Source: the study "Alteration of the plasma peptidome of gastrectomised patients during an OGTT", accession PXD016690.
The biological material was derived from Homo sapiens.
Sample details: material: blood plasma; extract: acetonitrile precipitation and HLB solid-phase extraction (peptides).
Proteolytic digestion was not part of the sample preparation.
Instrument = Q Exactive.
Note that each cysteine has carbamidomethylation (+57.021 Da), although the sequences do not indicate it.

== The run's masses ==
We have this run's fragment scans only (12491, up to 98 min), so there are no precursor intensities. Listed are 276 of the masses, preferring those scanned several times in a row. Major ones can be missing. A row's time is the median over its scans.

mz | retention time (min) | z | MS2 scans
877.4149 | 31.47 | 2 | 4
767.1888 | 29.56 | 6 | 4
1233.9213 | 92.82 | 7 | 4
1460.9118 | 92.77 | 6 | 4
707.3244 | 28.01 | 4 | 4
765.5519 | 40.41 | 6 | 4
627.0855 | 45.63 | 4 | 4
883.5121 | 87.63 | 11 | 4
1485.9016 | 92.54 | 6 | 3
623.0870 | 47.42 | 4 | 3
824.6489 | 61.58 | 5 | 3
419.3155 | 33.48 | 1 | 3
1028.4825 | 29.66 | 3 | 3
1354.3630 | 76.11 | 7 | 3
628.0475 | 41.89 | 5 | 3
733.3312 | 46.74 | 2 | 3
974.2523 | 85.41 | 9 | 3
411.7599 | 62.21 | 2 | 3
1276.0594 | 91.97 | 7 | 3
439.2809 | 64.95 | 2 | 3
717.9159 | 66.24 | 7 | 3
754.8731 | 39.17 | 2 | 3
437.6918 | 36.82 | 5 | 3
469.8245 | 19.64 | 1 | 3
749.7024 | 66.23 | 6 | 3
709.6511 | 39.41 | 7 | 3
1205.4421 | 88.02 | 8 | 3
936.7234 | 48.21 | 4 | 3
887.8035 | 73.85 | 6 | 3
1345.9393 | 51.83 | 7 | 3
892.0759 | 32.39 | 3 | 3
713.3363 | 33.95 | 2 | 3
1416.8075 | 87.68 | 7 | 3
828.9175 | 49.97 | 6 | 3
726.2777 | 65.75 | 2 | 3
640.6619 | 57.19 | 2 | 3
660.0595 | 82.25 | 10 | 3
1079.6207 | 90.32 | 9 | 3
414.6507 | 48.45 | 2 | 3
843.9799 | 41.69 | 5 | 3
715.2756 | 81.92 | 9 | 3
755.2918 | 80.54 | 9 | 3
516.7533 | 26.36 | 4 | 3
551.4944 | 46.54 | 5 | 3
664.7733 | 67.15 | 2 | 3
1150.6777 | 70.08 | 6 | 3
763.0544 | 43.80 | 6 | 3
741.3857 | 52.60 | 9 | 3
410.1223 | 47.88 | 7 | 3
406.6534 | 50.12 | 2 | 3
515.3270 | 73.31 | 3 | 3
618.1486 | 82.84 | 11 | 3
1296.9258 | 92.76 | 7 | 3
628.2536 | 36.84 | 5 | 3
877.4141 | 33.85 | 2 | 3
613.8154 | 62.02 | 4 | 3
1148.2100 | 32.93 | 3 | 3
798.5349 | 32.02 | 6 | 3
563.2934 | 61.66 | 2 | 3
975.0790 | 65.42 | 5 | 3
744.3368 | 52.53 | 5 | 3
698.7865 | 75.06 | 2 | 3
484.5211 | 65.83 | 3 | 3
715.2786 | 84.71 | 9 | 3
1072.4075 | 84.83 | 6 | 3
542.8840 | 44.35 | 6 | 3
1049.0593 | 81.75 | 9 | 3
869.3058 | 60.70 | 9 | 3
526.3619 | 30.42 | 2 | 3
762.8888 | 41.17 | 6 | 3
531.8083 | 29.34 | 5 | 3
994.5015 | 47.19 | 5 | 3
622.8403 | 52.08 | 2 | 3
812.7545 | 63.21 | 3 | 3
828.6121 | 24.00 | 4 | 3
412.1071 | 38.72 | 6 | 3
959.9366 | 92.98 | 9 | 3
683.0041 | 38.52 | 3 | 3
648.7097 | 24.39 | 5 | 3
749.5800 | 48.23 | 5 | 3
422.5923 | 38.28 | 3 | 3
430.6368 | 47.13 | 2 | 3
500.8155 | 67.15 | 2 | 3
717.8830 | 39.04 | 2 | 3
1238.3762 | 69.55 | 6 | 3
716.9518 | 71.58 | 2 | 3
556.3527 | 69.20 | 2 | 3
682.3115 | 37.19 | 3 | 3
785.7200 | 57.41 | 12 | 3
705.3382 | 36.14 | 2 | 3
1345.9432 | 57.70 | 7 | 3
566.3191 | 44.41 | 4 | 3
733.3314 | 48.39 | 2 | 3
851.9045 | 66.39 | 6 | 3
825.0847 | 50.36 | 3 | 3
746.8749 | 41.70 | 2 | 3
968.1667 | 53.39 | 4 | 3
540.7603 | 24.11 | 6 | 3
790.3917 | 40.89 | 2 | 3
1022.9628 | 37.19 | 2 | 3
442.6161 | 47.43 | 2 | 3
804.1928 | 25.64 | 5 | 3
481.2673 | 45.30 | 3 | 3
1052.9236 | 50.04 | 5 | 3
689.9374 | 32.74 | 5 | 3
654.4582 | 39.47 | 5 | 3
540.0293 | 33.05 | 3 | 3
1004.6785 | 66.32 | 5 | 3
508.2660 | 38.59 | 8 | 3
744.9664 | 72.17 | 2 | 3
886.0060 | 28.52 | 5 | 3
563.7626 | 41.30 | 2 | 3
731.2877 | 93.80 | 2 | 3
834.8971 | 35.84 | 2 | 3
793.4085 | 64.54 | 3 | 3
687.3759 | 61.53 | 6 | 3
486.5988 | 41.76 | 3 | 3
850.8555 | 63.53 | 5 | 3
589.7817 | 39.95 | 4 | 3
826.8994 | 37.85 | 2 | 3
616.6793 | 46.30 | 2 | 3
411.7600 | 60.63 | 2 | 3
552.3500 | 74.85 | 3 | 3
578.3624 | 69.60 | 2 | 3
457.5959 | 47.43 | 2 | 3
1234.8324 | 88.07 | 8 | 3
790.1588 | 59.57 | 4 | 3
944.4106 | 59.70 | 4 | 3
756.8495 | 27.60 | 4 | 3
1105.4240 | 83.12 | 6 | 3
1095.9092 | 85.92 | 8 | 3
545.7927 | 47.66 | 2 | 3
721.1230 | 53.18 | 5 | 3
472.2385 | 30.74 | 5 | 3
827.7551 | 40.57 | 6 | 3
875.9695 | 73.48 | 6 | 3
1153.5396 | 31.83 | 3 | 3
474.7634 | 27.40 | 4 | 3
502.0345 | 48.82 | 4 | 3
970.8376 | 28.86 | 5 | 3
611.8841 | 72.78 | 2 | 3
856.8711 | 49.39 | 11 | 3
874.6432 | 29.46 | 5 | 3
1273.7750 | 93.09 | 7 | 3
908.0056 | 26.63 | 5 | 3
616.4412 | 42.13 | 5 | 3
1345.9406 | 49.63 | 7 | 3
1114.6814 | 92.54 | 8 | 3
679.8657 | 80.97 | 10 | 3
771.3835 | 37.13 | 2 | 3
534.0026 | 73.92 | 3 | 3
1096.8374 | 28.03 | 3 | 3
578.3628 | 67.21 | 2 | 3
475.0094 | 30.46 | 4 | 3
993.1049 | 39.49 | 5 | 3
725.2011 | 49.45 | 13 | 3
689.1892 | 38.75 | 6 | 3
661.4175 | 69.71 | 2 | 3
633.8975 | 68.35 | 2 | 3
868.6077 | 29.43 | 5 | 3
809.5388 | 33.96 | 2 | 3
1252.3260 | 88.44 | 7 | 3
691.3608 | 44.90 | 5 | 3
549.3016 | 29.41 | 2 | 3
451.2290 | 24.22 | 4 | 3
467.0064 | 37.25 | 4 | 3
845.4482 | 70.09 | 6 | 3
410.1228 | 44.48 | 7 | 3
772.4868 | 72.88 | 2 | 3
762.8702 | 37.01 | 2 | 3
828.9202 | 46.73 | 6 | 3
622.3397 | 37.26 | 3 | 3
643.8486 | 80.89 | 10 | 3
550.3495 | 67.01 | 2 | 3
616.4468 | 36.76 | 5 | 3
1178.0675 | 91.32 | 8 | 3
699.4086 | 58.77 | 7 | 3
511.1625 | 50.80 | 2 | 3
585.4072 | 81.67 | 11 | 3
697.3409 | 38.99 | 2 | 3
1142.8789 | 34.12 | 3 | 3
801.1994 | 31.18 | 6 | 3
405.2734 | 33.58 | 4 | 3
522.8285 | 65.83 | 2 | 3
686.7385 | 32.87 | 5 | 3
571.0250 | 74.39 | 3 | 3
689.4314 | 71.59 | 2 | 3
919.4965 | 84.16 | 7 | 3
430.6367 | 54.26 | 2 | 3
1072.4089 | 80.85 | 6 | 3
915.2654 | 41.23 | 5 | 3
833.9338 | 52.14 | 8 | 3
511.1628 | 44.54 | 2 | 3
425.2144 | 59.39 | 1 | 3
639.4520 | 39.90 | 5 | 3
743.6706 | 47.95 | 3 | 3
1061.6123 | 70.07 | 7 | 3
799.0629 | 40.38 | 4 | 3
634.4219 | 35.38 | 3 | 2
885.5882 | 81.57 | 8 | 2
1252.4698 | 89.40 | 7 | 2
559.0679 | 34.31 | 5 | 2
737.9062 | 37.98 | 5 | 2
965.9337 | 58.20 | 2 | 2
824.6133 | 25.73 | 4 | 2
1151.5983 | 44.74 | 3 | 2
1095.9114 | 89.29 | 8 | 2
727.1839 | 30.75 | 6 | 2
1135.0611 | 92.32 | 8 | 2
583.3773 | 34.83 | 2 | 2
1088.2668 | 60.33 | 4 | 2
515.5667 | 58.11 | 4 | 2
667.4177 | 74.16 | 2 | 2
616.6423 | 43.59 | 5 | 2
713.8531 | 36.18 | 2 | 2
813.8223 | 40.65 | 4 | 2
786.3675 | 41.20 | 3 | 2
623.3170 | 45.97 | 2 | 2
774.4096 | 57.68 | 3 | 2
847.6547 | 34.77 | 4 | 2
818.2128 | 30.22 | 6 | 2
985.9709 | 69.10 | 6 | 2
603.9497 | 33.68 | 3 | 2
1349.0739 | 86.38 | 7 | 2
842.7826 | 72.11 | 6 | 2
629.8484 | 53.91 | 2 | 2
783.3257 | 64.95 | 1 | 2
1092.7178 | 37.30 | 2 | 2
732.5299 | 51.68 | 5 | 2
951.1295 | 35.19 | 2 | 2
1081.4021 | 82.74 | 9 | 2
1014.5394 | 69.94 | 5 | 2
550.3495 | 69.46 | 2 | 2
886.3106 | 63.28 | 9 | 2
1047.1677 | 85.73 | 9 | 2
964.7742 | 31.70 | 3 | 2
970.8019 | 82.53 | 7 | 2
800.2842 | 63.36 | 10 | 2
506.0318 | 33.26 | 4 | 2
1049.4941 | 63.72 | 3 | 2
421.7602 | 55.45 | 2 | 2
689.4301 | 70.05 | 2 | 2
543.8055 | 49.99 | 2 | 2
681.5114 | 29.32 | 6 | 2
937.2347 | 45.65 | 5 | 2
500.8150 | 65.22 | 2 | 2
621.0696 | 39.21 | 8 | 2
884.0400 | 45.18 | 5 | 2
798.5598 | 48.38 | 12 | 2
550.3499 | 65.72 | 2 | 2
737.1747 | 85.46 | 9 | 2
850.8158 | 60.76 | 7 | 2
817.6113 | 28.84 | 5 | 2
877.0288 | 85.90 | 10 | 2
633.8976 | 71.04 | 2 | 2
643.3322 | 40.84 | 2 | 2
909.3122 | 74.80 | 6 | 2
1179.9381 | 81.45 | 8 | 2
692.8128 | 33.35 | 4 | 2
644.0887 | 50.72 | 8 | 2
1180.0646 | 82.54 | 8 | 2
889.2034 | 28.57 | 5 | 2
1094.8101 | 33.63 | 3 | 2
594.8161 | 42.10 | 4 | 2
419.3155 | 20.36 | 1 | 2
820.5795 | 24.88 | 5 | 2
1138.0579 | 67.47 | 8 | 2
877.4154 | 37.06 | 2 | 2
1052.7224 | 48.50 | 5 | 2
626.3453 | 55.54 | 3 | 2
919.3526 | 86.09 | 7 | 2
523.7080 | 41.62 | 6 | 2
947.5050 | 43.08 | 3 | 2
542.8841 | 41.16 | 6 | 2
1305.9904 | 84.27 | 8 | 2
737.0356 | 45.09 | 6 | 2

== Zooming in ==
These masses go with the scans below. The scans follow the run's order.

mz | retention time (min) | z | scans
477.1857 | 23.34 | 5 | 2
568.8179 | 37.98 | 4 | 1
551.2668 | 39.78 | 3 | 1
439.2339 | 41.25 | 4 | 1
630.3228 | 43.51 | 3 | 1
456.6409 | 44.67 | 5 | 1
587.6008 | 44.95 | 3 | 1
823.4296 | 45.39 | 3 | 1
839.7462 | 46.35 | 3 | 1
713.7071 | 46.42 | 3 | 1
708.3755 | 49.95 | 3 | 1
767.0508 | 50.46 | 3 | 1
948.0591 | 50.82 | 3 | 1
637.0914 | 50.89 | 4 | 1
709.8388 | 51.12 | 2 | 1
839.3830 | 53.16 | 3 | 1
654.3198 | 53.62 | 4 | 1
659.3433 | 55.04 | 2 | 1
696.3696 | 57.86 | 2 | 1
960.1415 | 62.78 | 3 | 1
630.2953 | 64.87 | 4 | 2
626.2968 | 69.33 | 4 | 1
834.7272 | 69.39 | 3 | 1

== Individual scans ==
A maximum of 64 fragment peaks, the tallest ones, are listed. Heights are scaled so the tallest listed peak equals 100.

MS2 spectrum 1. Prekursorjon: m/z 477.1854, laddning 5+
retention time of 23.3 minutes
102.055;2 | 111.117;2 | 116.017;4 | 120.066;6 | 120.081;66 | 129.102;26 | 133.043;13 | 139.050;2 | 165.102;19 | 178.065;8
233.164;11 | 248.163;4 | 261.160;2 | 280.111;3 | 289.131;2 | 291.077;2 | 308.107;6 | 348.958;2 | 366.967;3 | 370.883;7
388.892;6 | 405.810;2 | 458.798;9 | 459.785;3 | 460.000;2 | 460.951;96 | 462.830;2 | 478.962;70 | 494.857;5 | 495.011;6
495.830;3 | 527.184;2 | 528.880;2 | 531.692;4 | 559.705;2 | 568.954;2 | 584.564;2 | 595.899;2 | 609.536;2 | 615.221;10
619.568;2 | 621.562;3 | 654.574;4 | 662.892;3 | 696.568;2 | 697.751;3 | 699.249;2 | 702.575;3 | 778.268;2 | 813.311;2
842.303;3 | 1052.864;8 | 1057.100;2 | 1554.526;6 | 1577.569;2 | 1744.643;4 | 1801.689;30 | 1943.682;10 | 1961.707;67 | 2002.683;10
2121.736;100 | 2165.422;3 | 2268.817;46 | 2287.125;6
Assigned peaks:
- 120.066: y1+ +T
- 248.163: y2+ +K
- 699.249: y5+ +MCC
- 528.880: y12+++
- 1744.643: y13+ +C
- 1801.689: y14+ +G
- 1961.707: y15+ +C
- 654.574: y15+++
- 2121.736: y16+ +C
- 2268.817: y17+ +F
- 261.160: b2+ +IF
- 102.055: y1-H2O+
- 1943.682: y15-H2O+
- 1052.864: y16-NH3++
- 233.164: a2+
- 280.111: int FC-CO
- 289.131: int KC
- 308.107: int FC
- 120.081: immonium F
- 133.043: immonium C(cam)
Putative IDs:
1. IFCCGCCHRSKCGMCCKT | high, 99%

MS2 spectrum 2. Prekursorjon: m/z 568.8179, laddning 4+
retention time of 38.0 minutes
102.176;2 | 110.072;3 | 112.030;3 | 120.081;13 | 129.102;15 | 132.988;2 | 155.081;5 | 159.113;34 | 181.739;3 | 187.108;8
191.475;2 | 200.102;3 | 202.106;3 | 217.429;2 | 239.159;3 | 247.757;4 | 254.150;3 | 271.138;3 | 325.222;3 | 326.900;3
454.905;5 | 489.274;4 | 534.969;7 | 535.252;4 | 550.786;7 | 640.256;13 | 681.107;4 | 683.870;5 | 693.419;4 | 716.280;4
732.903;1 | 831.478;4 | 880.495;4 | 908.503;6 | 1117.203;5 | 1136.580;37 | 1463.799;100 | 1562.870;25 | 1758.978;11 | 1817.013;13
Assigned peaks:
- 683.870: y11++
- 1463.799: y12+ +P
- 1562.870: y13+ +V
- 831.478: y14++ +V
- 1758.978: y15+ +P
- 908.503: y16++ +G
- 187.108: b2+ +SV
- 159.113: a2+
- 155.081: int GP
- 200.102: int GAA
- 254.150: int GPV
- 271.138: int GAAA
- 110.072: immonium H
- 120.081: immonium F
Putative IDs:
1. SVGAAAGPVVPPCPGRIRHFKV | fairly high, 90%

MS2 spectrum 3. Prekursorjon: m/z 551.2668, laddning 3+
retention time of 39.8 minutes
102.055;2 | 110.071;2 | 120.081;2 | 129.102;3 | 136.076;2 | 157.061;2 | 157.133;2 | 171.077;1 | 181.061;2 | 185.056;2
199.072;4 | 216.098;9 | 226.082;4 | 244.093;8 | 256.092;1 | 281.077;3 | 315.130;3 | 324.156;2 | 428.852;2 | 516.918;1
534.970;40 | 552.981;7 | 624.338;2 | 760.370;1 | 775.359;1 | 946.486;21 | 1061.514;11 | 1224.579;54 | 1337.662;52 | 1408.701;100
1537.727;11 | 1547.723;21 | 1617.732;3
Assigned peaks:
- 946.486: y7+
- 1061.514: y8+ +D
- 1224.579: y9+ +Y
- 1337.662: y10+ +I
- 1408.701: y11+ +A
- 244.093: b2+ +NE
- 315.130: b3+ +A
- 760.370: y12-H2O++
- 226.082: b2-H2O+
- 216.098: a2+
- 102.055: immonium E
- 136.076: immonium Y
Putative IDs:
1. NEAIYDICRRNLD | high, 99%

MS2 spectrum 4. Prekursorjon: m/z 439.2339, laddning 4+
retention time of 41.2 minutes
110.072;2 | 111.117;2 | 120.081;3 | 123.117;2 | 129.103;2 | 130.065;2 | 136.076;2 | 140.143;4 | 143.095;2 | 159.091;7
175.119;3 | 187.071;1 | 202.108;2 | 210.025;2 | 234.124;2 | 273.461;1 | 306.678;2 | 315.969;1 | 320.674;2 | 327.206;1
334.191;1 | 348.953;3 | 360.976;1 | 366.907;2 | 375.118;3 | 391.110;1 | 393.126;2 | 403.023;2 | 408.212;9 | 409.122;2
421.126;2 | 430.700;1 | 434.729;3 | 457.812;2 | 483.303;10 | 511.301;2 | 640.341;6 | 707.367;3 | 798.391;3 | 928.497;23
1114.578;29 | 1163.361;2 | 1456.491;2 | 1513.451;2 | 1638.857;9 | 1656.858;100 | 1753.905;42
Assigned peaks:
- 175.119: y1+ +R
- 408.212: y6++
- 928.497: y7+ +L
- 1114.578: y8+ +W
- 707.367: y11++ +GLE
- 1656.858: y13+ +SR
- 511.301: b5+
- 640.341: b6+ +E
- 320.674: b6++
- 798.391: y6-NH3+
- 1638.857: y13-H2O+
- 483.303: a5+
- 434.729: precursor-H2O++++
- 1753.905: precursor+
- 136.076: immonium Y
- 159.091: immonium W
Putative IDs:
1. PSRGLEWLGRTYYR | high, 99%

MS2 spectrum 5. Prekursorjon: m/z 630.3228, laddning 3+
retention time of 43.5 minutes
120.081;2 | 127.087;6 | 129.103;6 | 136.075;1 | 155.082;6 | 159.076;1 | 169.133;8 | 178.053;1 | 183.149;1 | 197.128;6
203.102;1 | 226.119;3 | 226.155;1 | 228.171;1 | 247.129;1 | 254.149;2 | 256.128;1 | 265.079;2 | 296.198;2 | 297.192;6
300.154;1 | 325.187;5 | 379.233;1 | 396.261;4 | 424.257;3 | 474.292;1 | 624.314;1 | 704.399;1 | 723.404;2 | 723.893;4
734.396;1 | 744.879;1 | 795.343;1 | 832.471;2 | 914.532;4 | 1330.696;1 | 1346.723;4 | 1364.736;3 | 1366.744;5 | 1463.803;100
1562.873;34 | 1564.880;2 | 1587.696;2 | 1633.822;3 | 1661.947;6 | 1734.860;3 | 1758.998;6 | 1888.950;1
Assigned peaks:
- 247.129: y2+ +LD
- 474.292: y4+ +KV
- 704.399: y6+ +MV
- 914.532: y8+ +PL
- 1633.822: y15+
- 1734.860: y16+ +T
- 155.082: b2+ +GP
- 256.128: b3+ +T
- 127.087: a2+
- 624.314: precursor-H2O+++
- 1888.950: precursor+
Putative IDs:
1. GPTGTGESKCPLMVKVLD | fairly high, 90%

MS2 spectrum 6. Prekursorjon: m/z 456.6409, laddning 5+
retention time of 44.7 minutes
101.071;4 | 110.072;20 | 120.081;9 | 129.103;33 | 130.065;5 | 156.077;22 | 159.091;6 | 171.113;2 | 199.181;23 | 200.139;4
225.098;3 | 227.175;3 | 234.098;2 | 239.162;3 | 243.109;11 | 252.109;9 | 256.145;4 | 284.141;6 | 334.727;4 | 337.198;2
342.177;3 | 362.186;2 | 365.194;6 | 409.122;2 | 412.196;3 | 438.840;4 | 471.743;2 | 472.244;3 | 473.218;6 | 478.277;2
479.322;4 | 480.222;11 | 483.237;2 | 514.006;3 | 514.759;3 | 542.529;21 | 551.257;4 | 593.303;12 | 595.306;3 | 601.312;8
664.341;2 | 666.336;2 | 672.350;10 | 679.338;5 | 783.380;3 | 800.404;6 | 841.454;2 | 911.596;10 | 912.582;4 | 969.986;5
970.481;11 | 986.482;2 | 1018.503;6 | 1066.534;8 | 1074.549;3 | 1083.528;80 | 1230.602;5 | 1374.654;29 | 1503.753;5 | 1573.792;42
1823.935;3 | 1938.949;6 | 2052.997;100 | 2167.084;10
Assigned peaks:
- 156.077: y1+ +H
- 243.109: y2+ +S
- 342.177: y3+ +V
- 473.218: y4+ +M
- 601.312: y5+ +K
- 672.350: y6+ +A
- 800.404: y7+ +Q
- 986.482: y8+ +W
- 1083.528: y9+ +P
- 1230.602: y10+ +F
- 1374.654: y12+ +GS
- 1573.792: y14+ +AK
- 1938.949: y17+ +HLD
- 969.986: y17++
- 2052.997: y19+ +GG
- 227.175: b2+ +IL
- 478.277: b5+ +GGH
- 225.098: y2-H2O+
- 783.380: y7-NH3+
- 1018.503: y19-NH3++
- 1074.549: y20-H2O++
- 199.181: a2+
- 171.113: int LG
- 200.139: int AK
- 252.109: int GGH
- 256.145: int PW-CO
- 284.141: int PW
- 365.194: int LGGH
- 412.196: int PWQ
- 483.237: int PWQA
- 101.071: immonium Q
- 110.072: immonium H
- 120.081: immonium F
- 159.091: immonium W
- 970.481: y17++ 13C
Putative IDs:
1. ILGGHLDAKGSFPWQAKMVSH | high, 99%

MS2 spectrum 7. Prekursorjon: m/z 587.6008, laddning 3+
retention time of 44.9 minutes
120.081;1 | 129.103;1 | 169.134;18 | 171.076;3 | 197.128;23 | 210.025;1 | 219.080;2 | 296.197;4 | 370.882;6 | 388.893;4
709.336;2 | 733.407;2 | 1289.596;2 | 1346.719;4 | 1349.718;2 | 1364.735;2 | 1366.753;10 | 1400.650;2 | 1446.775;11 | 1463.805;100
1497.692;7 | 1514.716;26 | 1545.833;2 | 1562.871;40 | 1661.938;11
Assigned peaks:
- 1289.596: y11+
- 709.336: b11++
- 1514.716: b12+ +P
- 1400.650: y12-NH3+
- 1497.692: b12-NH3+
- 219.080: a2+
Putative IDs:
1. DMPQMRMELERPGGN | low, 60%
2. other | low, 40%

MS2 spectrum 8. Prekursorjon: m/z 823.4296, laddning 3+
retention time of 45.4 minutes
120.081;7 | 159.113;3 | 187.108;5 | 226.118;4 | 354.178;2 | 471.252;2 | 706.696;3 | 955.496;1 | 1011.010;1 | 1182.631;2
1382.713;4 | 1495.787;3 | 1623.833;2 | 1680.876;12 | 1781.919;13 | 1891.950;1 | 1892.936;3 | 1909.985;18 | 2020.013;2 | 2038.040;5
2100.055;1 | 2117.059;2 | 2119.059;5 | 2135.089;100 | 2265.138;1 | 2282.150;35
Assigned peaks:
- 471.252: y9++
- 1182.631: y11+ +LQ
- 1382.713: y13+ +AE
- 1495.787: y14+ +L
- 1680.876: y16+ +GQ
- 1781.919: y17+ +T
- 1909.985: y18+ +Q
- 955.496: y18++
- 2038.040: y19+ +Q
- 2135.089: y20+ +P
- 2282.150: y21+ +F
- 187.108: b2+ +SV
- 1891.950: y18-H2O+
- 1892.936: y18-NH3+
- 2020.013: y19-H2O+
- 1011.010: y19-NH3++
- 2117.059: y20-H2O+
- 2265.138: y21-NH3+
- 159.113: a2+
- 226.118: int PQ
- 354.178: int PQQ
- 120.081: immonium F
Putative IDs:
1. SVFPQQTGQLAELQPQDRAGARA | high, 99%

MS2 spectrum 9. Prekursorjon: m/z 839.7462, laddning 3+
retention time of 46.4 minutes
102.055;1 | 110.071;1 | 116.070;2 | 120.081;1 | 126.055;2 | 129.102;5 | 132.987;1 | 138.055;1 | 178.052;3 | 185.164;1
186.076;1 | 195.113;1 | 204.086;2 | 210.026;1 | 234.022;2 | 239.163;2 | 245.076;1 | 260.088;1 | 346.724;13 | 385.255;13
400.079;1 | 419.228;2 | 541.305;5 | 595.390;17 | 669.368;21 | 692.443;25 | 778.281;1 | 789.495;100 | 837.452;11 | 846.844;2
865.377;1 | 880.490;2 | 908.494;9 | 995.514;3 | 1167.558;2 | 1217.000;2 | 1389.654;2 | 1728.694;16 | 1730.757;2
Assigned peaks:
- 385.255: y3+ +PRL
- 595.390: y5+ +PL
- 692.443: y6+ +P
- 346.724: y6++
- 789.495: y7+ +P
- 541.305: b5+
- 669.368: b6+ +Q
- 837.452: b8+ +PA
- 419.228: b8++
- 908.494: b9+ +A
- 995.514: b10+ +S
- 1167.558: b12+ +GD
- 185.164: a2+
- 880.490: a9+
- 195.113: int PP
- 245.076: int DE
- 260.088: int SGD
- 102.055: immonium E
Putative IDs:
1. IVRGDQPAASGDSDDDEPPPLPRL | fairly high, 90%

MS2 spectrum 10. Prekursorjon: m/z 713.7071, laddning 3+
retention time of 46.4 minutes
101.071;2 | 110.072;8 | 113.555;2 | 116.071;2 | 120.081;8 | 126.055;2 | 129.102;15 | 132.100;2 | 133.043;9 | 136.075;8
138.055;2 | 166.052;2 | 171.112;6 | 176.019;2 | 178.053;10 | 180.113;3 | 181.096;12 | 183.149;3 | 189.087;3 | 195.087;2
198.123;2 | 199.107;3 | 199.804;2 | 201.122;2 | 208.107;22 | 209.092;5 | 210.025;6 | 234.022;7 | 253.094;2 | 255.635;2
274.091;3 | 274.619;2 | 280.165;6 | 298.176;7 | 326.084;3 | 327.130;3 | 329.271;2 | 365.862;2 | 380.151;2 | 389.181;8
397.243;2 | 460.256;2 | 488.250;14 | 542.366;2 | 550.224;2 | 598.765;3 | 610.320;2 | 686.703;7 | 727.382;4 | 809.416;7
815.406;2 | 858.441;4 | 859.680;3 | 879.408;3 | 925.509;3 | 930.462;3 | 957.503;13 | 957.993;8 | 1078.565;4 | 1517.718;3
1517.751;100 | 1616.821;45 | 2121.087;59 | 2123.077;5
Assigned peaks:
- 166.052: y1+ +M[Oxidation]
- 326.084: y2+ +C
- 879.408: y7+
- 1078.565: y9+ +AK
- 1517.751: y14+
- 1616.821: y15+ +V
- 858.441: y16++ +V
- 957.503: y18++ +PT
- 208.107: b2-H2O+
- 209.092: b2-NH3+
- 930.462: b10-H2O+
- 101.071: a1+
- 198.123: a2+
- 171.112: int AV
- 181.096: int PT-H2O
- 199.107: int PT
- 201.122: int TV
- 280.165: int PTV-H2O
- 298.176: int PTV
- 327.130: int PGGD
- 397.243: int PTVV
- 133.043: immonium C(cam)
Putative IDs:
1. QPPTVVPGGDLAKVQRAVCM[Oxidation] | fairly high, 90%

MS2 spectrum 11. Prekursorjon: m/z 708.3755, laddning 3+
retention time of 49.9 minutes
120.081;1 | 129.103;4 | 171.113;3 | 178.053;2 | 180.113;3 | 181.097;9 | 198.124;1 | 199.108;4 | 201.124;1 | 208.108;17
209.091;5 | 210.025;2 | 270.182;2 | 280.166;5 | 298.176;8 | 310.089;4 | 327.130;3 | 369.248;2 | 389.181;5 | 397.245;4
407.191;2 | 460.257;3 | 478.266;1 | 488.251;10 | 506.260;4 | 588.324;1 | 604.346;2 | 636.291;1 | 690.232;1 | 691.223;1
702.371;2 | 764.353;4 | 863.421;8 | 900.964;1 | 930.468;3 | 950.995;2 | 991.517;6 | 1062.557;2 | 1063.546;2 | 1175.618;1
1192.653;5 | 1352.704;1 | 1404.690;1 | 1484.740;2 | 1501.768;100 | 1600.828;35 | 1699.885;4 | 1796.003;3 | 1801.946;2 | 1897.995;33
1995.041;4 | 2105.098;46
Against scan 10, this peptide measures about 15.99 Da lighter. Shifted by that mass: scan 10's y2+ to 310.089, y7+ to 863.421, y9+ to 1062.557, y14+ to 1501.768, y15+ to 1600.828.
Assigned peaks:
- 310.089: y2+ +CM
- 636.291: y5+ +RAV
- 764.353: y6+ +Q
- 863.421: y7+ +V
- 991.517: y8+ +K
- 1062.557: y9+ +A
- 1175.618: y10+ +L
- 588.324: y10++
- 1404.690: y13+ +GGD
- 1501.768: y14+ +P
- 1600.828: y15+ +V
- 1699.885: y16+ +V
- 900.964: y17++ +T
- 1897.995: y18+ +P
- 1995.041: y19+ +P
- 1484.740: y14-NH3+
- 208.108: b2-H2O+
- 209.091: b2-NH3+
- 407.191: b4-NH3+
- 506.260: b5-NH3+
- 604.346: b6-H2O+
- 930.468: b10-H2O+
- 1796.003: b18-H2O+
- 198.124: a2+
- 702.371: precursor-H2O+++
- 171.113: int AV
- 181.097: int PT-H2O
- 199.108: int PT
- 201.124: int TV
- 280.166: int PTV-H2O
- 298.176: int PTV
- 327.130: int PGGD
- 397.245: int PTVV
Putative IDs:
1. QPPTVVPGGDLAKVQRAVCM | high, 99%

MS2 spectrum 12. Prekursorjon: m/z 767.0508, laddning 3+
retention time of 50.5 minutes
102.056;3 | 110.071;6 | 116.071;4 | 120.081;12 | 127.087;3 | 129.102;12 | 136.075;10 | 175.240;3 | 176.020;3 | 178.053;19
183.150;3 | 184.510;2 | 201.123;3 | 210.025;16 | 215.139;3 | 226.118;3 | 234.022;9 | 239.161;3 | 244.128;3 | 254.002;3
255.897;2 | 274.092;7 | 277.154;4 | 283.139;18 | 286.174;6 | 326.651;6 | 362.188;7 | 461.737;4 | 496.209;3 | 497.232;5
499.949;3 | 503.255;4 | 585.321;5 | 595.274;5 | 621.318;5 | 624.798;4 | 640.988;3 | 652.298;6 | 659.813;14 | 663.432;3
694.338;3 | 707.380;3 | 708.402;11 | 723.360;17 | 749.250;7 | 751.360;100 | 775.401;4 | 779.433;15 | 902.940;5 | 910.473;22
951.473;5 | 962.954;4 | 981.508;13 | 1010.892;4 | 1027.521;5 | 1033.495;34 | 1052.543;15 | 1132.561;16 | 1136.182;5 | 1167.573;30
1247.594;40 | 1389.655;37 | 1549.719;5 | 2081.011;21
Assigned peaks:
- 708.402: y6+
- 779.433: y7+ +A
- 910.473: y8+ +M
- 981.508: y9+ +A
- 1052.543: y10+ +A
- 1167.573: y11+ +D
- 595.274: b4+
- 652.298: b5+ +G
- 326.651: b5++
- 751.360: b6+ +V
- 1033.495: b9+ +PGQ
- 1132.561: b10+ +V
- 1247.594: b11+ +D
- 659.813: b12++ +A
- 1389.655: b13+ +A
- 902.940: b17++
- 2081.011: b19+ +IY
- 201.123: y2-H2O+
- 277.154: int IY
- 283.139: int PGQ
- 497.232: int PGQVD
- 110.071: immonium H
- 136.075: immonium Y
Putative IDs:
1. RDWHGVPGQVDAAMAGRIYIS | high, 99%

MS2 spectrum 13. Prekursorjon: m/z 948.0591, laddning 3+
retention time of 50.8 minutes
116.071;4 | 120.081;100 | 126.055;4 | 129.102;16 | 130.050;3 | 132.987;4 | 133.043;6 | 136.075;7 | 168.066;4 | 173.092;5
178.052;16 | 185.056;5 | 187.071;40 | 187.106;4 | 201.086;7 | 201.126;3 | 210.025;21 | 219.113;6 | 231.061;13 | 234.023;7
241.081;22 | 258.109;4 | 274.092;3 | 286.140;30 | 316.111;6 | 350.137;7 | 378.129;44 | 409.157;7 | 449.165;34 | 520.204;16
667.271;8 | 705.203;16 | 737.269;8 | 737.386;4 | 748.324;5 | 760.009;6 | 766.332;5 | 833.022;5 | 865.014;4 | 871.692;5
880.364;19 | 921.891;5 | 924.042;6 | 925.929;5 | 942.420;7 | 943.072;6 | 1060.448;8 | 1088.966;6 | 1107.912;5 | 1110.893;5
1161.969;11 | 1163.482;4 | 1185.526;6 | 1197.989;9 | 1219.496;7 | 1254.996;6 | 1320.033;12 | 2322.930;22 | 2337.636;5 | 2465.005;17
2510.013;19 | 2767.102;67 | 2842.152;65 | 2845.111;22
Assigned peaks:
- 2322.930: y19+
- 1161.969: y19++
- 2465.005: y21+ +AA
- 231.061: b2+ +DD
- 378.129: b3+ +F
- 449.165: b4+ +A
- 520.204: b5+ +A
- 667.271: b6+ +F
- 766.332: b7+ +V
- 1219.496: b20++
- 1254.996: b21++ +A
- 2767.102: b23+ +EE
- 187.071: y2-H2O+
- 316.111: y3-H2O+
- 748.324: b7-H2O+
- 350.137: a3+
- 2842.152: precursor+
- 173.092: int AE-CO
- 201.086: int AE
- 219.113: int FA
- 120.081: immonium F
- 133.043: immonium C(cam)
Putative IDs:
1. DDFAAFVEKCCKADDKETCFAEEG | fairly high, 90%

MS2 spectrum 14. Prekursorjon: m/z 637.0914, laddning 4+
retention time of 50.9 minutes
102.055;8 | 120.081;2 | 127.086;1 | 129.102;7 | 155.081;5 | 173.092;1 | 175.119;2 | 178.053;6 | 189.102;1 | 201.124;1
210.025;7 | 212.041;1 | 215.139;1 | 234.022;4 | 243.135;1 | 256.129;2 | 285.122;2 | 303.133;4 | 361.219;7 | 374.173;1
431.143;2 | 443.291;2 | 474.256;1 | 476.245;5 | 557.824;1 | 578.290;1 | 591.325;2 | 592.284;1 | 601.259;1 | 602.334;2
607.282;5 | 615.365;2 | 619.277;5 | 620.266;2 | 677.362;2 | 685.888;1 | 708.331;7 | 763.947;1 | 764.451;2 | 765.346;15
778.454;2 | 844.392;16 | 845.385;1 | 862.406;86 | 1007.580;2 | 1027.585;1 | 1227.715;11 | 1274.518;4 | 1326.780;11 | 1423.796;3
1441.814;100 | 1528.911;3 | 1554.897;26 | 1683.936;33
Assigned peaks:
- 175.119: y1+ +R
- 361.219: y3+ +SV
- 476.245: y4+ +D
- 607.282: y5+ +M
- 708.331: y6+ +T
- 765.346: y7+ +G
- 862.406: y8+ +P
- 591.325: y16+++
- 173.092: b2+ +AT
- 578.290: b6+
- 677.362: b7+ +V
- 557.824: b11++
- 1227.715: b12+ +L
- 1326.780: b13+ +V
- 1441.814: b14+ +D
- 1554.897: b15+ +L
- 1683.936: b16+ +E
- 374.173: y7-H2O++
- 844.392: y8-H2O+
- 845.385: y8-NH3+
- 155.081: b2-H2O+
- 1423.796: b14-H2O+
- 215.139: int LE-CO
- 243.135: int LE
- 256.129: int PGT
- 102.055: immonium E
Putative IDs:
1. ATGGKYVPRAILVDLEPGTMDSVR | high, 99%

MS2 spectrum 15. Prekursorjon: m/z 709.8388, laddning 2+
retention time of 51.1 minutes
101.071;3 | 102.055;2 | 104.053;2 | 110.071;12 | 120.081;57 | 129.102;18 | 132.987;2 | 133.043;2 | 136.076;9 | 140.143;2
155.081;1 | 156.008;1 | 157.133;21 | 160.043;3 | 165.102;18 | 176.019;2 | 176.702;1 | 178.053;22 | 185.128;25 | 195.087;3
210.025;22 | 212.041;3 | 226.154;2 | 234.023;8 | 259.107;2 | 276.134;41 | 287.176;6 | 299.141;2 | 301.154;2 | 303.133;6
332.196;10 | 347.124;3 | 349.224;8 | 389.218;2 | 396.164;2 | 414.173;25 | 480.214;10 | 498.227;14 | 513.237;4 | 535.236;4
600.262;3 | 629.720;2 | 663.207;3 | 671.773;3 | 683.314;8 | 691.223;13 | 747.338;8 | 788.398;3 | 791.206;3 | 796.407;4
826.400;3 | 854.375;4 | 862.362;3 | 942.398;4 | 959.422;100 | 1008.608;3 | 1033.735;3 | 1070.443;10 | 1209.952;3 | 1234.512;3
Assigned peaks:
- 414.173: y4+
- 513.237: y5+ +V
- 747.338: y7+ +SF
- 862.362: y8+ +D
- 959.422: y9+ +P
- 480.214: y9++
- 185.128: b2+ +AL
- 332.196: b3+ +F
- 396.164: y4-H2O+
- 942.398: y9-NH3+
- 1070.443: y10-NH3+
- 535.236: y10-H2O++
- 157.133: a2+
- 195.087: int HG
- 276.134: int FQ
- 389.218: int LFQ
- 683.314: int PDSFVH
- 101.071: immonium Q
- 110.071: immonium H
- 120.081: immonium F
Putative IDs:
1. ALFQPDSFVHGNS | high, 99%

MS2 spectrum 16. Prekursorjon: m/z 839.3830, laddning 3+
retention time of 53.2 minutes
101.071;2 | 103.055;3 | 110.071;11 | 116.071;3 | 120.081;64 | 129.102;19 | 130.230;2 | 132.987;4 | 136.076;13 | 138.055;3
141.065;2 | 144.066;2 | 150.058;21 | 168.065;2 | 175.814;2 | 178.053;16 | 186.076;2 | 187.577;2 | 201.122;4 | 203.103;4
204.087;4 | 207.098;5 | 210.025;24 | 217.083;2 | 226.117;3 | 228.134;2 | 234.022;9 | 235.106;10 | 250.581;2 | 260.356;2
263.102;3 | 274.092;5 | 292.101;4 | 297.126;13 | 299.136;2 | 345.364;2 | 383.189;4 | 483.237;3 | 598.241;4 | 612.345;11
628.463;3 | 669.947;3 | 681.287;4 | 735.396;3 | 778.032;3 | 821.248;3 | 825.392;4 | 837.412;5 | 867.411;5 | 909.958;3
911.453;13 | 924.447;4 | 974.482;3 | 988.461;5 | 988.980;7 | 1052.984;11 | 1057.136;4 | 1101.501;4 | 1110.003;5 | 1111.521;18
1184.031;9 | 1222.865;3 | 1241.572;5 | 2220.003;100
Assigned peaks:
- 150.058: y1+ +M
- 297.126: y2+ +F
- 612.345: b5+
- 911.453: b8+ +PSD
- 1241.572: b11+ +SQD
- 867.411: b16++
- 988.461: b18++ +LE
- 1052.984: b19++ +E
- 2220.003: b20+ +D
- 1184.031: b21++ +F
- 1101.501: b20-H2O++
- 201.122: a2+
- 228.134: int NL
- 235.106: int DF-CO
- 263.102: int DF
- 101.071: immonium Q
- 110.071: immonium H
- 120.081: immonium F
Putative IDs:
1. LDRNLPSDSQDLGQHGLEEDFM | fairly high, 90%

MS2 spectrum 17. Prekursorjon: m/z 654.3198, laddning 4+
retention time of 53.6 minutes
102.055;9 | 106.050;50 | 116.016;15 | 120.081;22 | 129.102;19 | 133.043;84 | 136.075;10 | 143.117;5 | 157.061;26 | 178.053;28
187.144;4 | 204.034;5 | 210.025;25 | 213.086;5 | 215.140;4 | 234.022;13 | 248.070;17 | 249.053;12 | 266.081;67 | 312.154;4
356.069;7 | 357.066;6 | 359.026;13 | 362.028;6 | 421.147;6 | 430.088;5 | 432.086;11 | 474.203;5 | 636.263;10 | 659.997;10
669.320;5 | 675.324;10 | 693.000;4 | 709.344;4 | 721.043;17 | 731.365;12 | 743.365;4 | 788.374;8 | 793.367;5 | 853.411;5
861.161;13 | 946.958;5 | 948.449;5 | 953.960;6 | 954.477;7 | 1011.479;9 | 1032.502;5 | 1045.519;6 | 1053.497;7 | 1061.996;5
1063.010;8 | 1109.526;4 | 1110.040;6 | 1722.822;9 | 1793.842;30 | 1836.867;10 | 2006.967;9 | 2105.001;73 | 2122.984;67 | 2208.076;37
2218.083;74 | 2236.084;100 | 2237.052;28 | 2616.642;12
Assigned peaks:
- 106.050: y1+ +S
- 266.081: y2+ +C
- 788.374: b13++
- 1722.822: b14+ +F
- 1793.842: b15+ +A
- 946.958: b16++ +V
- 1011.479: b17++ +E
- 2122.984: b18+ +T
- 1061.996: b18++
- 2236.084: b19+ +L
- 248.070: y2-H2O+
- 853.411: b14-NH3++
- 2105.001: b18-H2O+
- 1053.497: b18-NH3++
- 2218.083: b19-H2O+
- 1109.526: b19-H2O++
- 1110.040: b19-NH3++
- 2208.076: a19+
- 102.055: immonium E
- 120.081: immonium F
- 133.043: immonium C(cam)
Putative IDs:
1. ASNCFAIRHFENKFAVETLICS | fairly high, 90%

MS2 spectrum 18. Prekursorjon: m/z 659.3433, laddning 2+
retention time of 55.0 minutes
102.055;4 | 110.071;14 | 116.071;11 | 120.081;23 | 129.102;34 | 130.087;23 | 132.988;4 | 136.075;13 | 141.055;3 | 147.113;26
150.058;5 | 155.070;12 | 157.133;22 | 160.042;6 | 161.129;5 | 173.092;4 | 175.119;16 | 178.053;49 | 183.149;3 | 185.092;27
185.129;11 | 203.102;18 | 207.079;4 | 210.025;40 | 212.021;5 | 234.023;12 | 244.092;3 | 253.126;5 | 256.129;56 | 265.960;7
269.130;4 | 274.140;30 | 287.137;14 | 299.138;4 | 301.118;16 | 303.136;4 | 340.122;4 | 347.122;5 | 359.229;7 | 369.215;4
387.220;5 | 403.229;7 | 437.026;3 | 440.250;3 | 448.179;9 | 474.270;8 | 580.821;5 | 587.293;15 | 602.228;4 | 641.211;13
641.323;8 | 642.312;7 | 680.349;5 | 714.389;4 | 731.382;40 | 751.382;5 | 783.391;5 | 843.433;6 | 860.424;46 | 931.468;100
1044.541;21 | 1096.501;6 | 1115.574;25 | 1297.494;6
Assigned peaks:
- 403.229: y3+ +RLD
- 474.270: y4+ +A
- 731.382: y6+ +AW
- 860.424: y7+ +E
- 931.468: y8+ +A
- 1044.541: y9+ +I
- 1115.574: y10+ +A
- 203.102: b2+ +TT
- 274.140: b3+ +A
- 387.220: b4+ +I
- 587.293: b6+ +AE
- 185.092: b2-H2O+
- 256.129: b3-H2O+
- 369.215: b4-H2O+
- 440.250: b5-H2O+
- 359.229: a4+
- 157.133: int AI-CO
- 173.092: int TA
- 185.129: int AI
- 102.055: immonium E
Putative IDs:
1. TTAIAEAWARLD | high, 99%

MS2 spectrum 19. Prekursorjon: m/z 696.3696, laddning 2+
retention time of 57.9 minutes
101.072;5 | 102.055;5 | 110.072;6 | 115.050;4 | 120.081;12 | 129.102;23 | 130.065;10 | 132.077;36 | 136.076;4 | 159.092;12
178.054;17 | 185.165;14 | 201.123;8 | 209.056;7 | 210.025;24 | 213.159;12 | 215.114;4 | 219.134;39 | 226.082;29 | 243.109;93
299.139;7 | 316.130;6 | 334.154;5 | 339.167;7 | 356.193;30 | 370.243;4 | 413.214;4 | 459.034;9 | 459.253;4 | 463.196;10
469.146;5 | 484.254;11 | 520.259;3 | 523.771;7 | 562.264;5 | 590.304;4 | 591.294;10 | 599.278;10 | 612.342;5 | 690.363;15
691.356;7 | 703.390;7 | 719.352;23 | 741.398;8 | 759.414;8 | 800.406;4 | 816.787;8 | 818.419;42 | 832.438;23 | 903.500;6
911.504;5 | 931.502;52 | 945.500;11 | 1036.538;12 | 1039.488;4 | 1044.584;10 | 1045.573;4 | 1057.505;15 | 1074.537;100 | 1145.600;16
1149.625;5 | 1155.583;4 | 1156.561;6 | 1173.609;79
Assigned peaks:
- 219.134: y2+ +IS
- 1036.538: y9+
- 1149.625: y10+ +I
- 243.109: b2+ +NQ
- 356.193: b3+ +I
- 413.214: b4+ +G
- 484.254: b5+ +A
- 612.342: b6+ +K
- 759.414: b7+ +F
- 945.500: b8+ +W
- 1074.537: b9+ +E
- 1173.609: b10+ +V
- 201.123: y2-H2O+
- 226.082: b2-NH3+
- 339.167: b3-NH3+
- 741.398: b7-H2O+
- 1057.505: b9-NH3+
- 1155.583: b10-H2O+
- 215.114: a2+
- 185.165: int VI-CO
- 213.159: int VI
- 316.130: int WE
- 334.154: int FW
- 370.243: int IGAK
- 463.196: int FWE
- 562.264: int FWEV
- 591.294: int KFWE
- 101.072: immonium Q
- 102.055: immonium E
- 120.081: immonium F
- 159.092: immonium W
Putative IDs:
1. NQIGAKFWEVIS | high, 99%

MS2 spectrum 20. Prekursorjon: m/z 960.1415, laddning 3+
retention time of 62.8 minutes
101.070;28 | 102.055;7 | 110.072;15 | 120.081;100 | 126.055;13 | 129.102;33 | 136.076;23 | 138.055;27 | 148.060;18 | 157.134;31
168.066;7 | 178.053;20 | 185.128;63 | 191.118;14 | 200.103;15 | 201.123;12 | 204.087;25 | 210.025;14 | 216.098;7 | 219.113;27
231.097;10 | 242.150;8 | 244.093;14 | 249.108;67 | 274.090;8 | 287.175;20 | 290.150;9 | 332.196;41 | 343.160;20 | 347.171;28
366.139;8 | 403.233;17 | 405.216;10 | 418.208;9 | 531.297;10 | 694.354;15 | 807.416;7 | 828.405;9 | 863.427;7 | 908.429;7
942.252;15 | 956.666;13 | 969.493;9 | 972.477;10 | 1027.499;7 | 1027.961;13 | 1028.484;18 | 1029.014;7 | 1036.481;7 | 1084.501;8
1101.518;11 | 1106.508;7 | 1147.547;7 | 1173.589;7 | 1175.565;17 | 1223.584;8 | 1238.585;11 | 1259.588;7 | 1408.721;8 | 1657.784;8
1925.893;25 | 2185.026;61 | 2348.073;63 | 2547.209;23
Assigned peaks:
- 148.060: y1+ +E
- 249.108: y2+ +T
- 908.429: y15++
- 1036.481: y17++ +QQ
- 1238.585: y20++ +QYL
- 2547.209: y21+ +A
- 185.128: b2+ +IA
- 332.196: b3+ +F
- 403.233: b4+ +A
- 694.354: b6+ +QY
- 1223.584: b10+
- 231.097: y2-H2O+
- 1925.893: y16-H2O+
- 157.134: a2+
- 191.118: int AF-CO
- 200.103: int AQ
- 201.123: int VT
- 216.098: int NE-CO
- 219.113: int AF
- 242.150: int LQ
- 244.093: int NE
- 290.150: int AFA
- 343.160: int VNE
- 347.171: int FAQ
- 418.208: int AFAQ
- 101.070: immonium Q
- 102.055: immonium E
- 110.072: immonium H
- 120.081: immonium F
- 136.076: immonium Y
Putative IDs:
1. IAFAQYLQQCPFEDHVKLVNEVTE | fairly high, 90%

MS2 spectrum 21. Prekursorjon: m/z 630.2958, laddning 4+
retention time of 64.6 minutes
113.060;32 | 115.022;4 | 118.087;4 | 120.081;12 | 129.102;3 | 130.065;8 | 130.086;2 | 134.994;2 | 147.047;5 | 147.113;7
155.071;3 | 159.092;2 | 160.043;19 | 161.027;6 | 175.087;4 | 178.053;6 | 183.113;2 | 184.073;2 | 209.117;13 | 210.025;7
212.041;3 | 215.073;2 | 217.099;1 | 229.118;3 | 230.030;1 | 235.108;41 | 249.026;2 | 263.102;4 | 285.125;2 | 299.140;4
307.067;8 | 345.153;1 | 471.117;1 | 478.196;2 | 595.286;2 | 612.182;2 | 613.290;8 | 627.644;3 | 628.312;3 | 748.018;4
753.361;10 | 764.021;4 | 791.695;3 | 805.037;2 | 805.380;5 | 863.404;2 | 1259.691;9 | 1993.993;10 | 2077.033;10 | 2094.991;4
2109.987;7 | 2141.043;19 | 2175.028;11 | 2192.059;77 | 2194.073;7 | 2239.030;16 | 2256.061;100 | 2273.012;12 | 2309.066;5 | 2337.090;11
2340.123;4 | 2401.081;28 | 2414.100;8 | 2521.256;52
Assigned peaks:
- 118.087: y1+ +V
- 627.644: y14+++
- 1993.993: y15+ +L
- 2141.043: y16+ +M[Oxidation]
- 2256.061: y17+ +D
- 263.102: b2+ +DF
- 2273.012: b17+
- 2401.081: b18+ +Q
- 229.118: y2-NH3+
- 2077.033: y16-CH4SO+
- 2192.059: y17-CH4SO+
- 2239.030: y17-NH3+
- 2337.090: b18-CH4SO+
- 235.108: a2+
- 120.081: immonium F
- 159.092: immonium W
Putative IDs:
1. DFDM[Oxidation]LRCMLGRVYRPCWQV | low, 45%
2. DFDMLRCM[Oxidation]LGRVYRPCWQV | low, 40%
3. other | very low, 15%

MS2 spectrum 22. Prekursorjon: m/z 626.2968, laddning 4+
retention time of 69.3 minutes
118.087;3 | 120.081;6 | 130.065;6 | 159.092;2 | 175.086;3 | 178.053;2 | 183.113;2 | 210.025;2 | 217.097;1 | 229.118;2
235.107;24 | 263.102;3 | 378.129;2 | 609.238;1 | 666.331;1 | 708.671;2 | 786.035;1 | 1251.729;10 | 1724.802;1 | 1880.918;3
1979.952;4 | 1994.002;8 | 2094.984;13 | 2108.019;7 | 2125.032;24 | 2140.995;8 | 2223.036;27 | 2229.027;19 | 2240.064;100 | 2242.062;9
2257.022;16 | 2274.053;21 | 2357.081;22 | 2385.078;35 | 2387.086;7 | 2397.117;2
Assigned peaks:
- 118.087: y1+ +V
- 1724.802: y13+
- 1880.918: y14+ +R
- 1994.002: y15+ +L
- 2125.032: y16+ +M
- 2240.064: y17+ +D
- 263.102: b2+ +DF
- 378.129: b3+ +D
- 2257.022: b17+
- 2385.078: b18+ +Q
- 229.118: y2-NH3+
- 2108.019: y16-NH3+
- 2223.036: y17-NH3+
- 235.107: a2+
- 2229.027: a17+
- 2357.081: a18+
- 120.081: immonium F
- 159.092: immonium W
Putative IDs:
1. DFDMLRCMLGRVYRPCWQV | fairly high, 90%

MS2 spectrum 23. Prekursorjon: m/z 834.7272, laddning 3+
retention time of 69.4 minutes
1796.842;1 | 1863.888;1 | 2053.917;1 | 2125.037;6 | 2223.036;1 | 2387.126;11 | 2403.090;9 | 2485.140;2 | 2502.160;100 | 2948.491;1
Assigned peaks:
- 2125.037: y16+
- 2387.126: y18+ +FD
- 1863.888: y14-NH3+
- 2223.036: y17-NH3+
- 1796.842: b14-NH3+
- 2053.917: b16-NH3+
- 2502.160: precursor+
Putative IDs:
1. DFDMLRCMLGRVYRPCWQV | low, 60%
2. other | low, 40%

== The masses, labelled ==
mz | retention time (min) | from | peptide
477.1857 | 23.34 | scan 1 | IFCCGCCHRSKCGMCCKT
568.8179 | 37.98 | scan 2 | SVGAAAGPVVPPCPGRIRHFKV
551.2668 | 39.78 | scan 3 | NEAIYDICRRNLD
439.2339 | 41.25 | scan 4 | PSRGLEWLGRTYYR
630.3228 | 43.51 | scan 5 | GPTGTGESKCPLMVKVLD
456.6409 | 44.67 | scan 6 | ILGGHLDAKGSFPWQAKMVSH
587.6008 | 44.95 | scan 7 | DMPQMRMELERPGGN (uncertain)
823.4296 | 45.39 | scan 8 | SVFPQQTGQLAELQPQDRAGARA
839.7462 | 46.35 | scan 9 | IVRGDQPAASGDSDDDEPPPLPRL
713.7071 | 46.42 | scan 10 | QPPTVVPGGDLAKVQRAVCM[Oxidation]
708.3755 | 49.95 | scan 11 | QPPTVVPGGDLAKVQRAVCM
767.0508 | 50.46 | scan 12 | RDWHGVPGQVDAAMAGRIYIS
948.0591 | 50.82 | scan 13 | DDFAAFVEKCCKADDKETCFAEEG
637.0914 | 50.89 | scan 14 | ATGGKYVPRAILVDLEPGTMDSVR
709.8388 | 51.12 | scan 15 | ALFQPDSFVHGNS
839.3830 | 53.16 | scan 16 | LDRNLPSDSQDLGQHGLEEDFM
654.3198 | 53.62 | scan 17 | ASNCFAIRHFENKFAVETLICS
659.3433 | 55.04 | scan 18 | TTAIAEAWARLD
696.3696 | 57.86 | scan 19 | NQIGAKFWEVIS
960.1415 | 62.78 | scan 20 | IAFAQYLQQCPFEDHVKLVNEVTE
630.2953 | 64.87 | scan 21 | DFDM[Oxidation]LRCMLGRVYRPCWQV (site uncertain)
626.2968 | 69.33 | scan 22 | DFDMLRCMLGRVYRPCWQV
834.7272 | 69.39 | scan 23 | DFDMLRCMLGRVYRPCWQV (uncertain)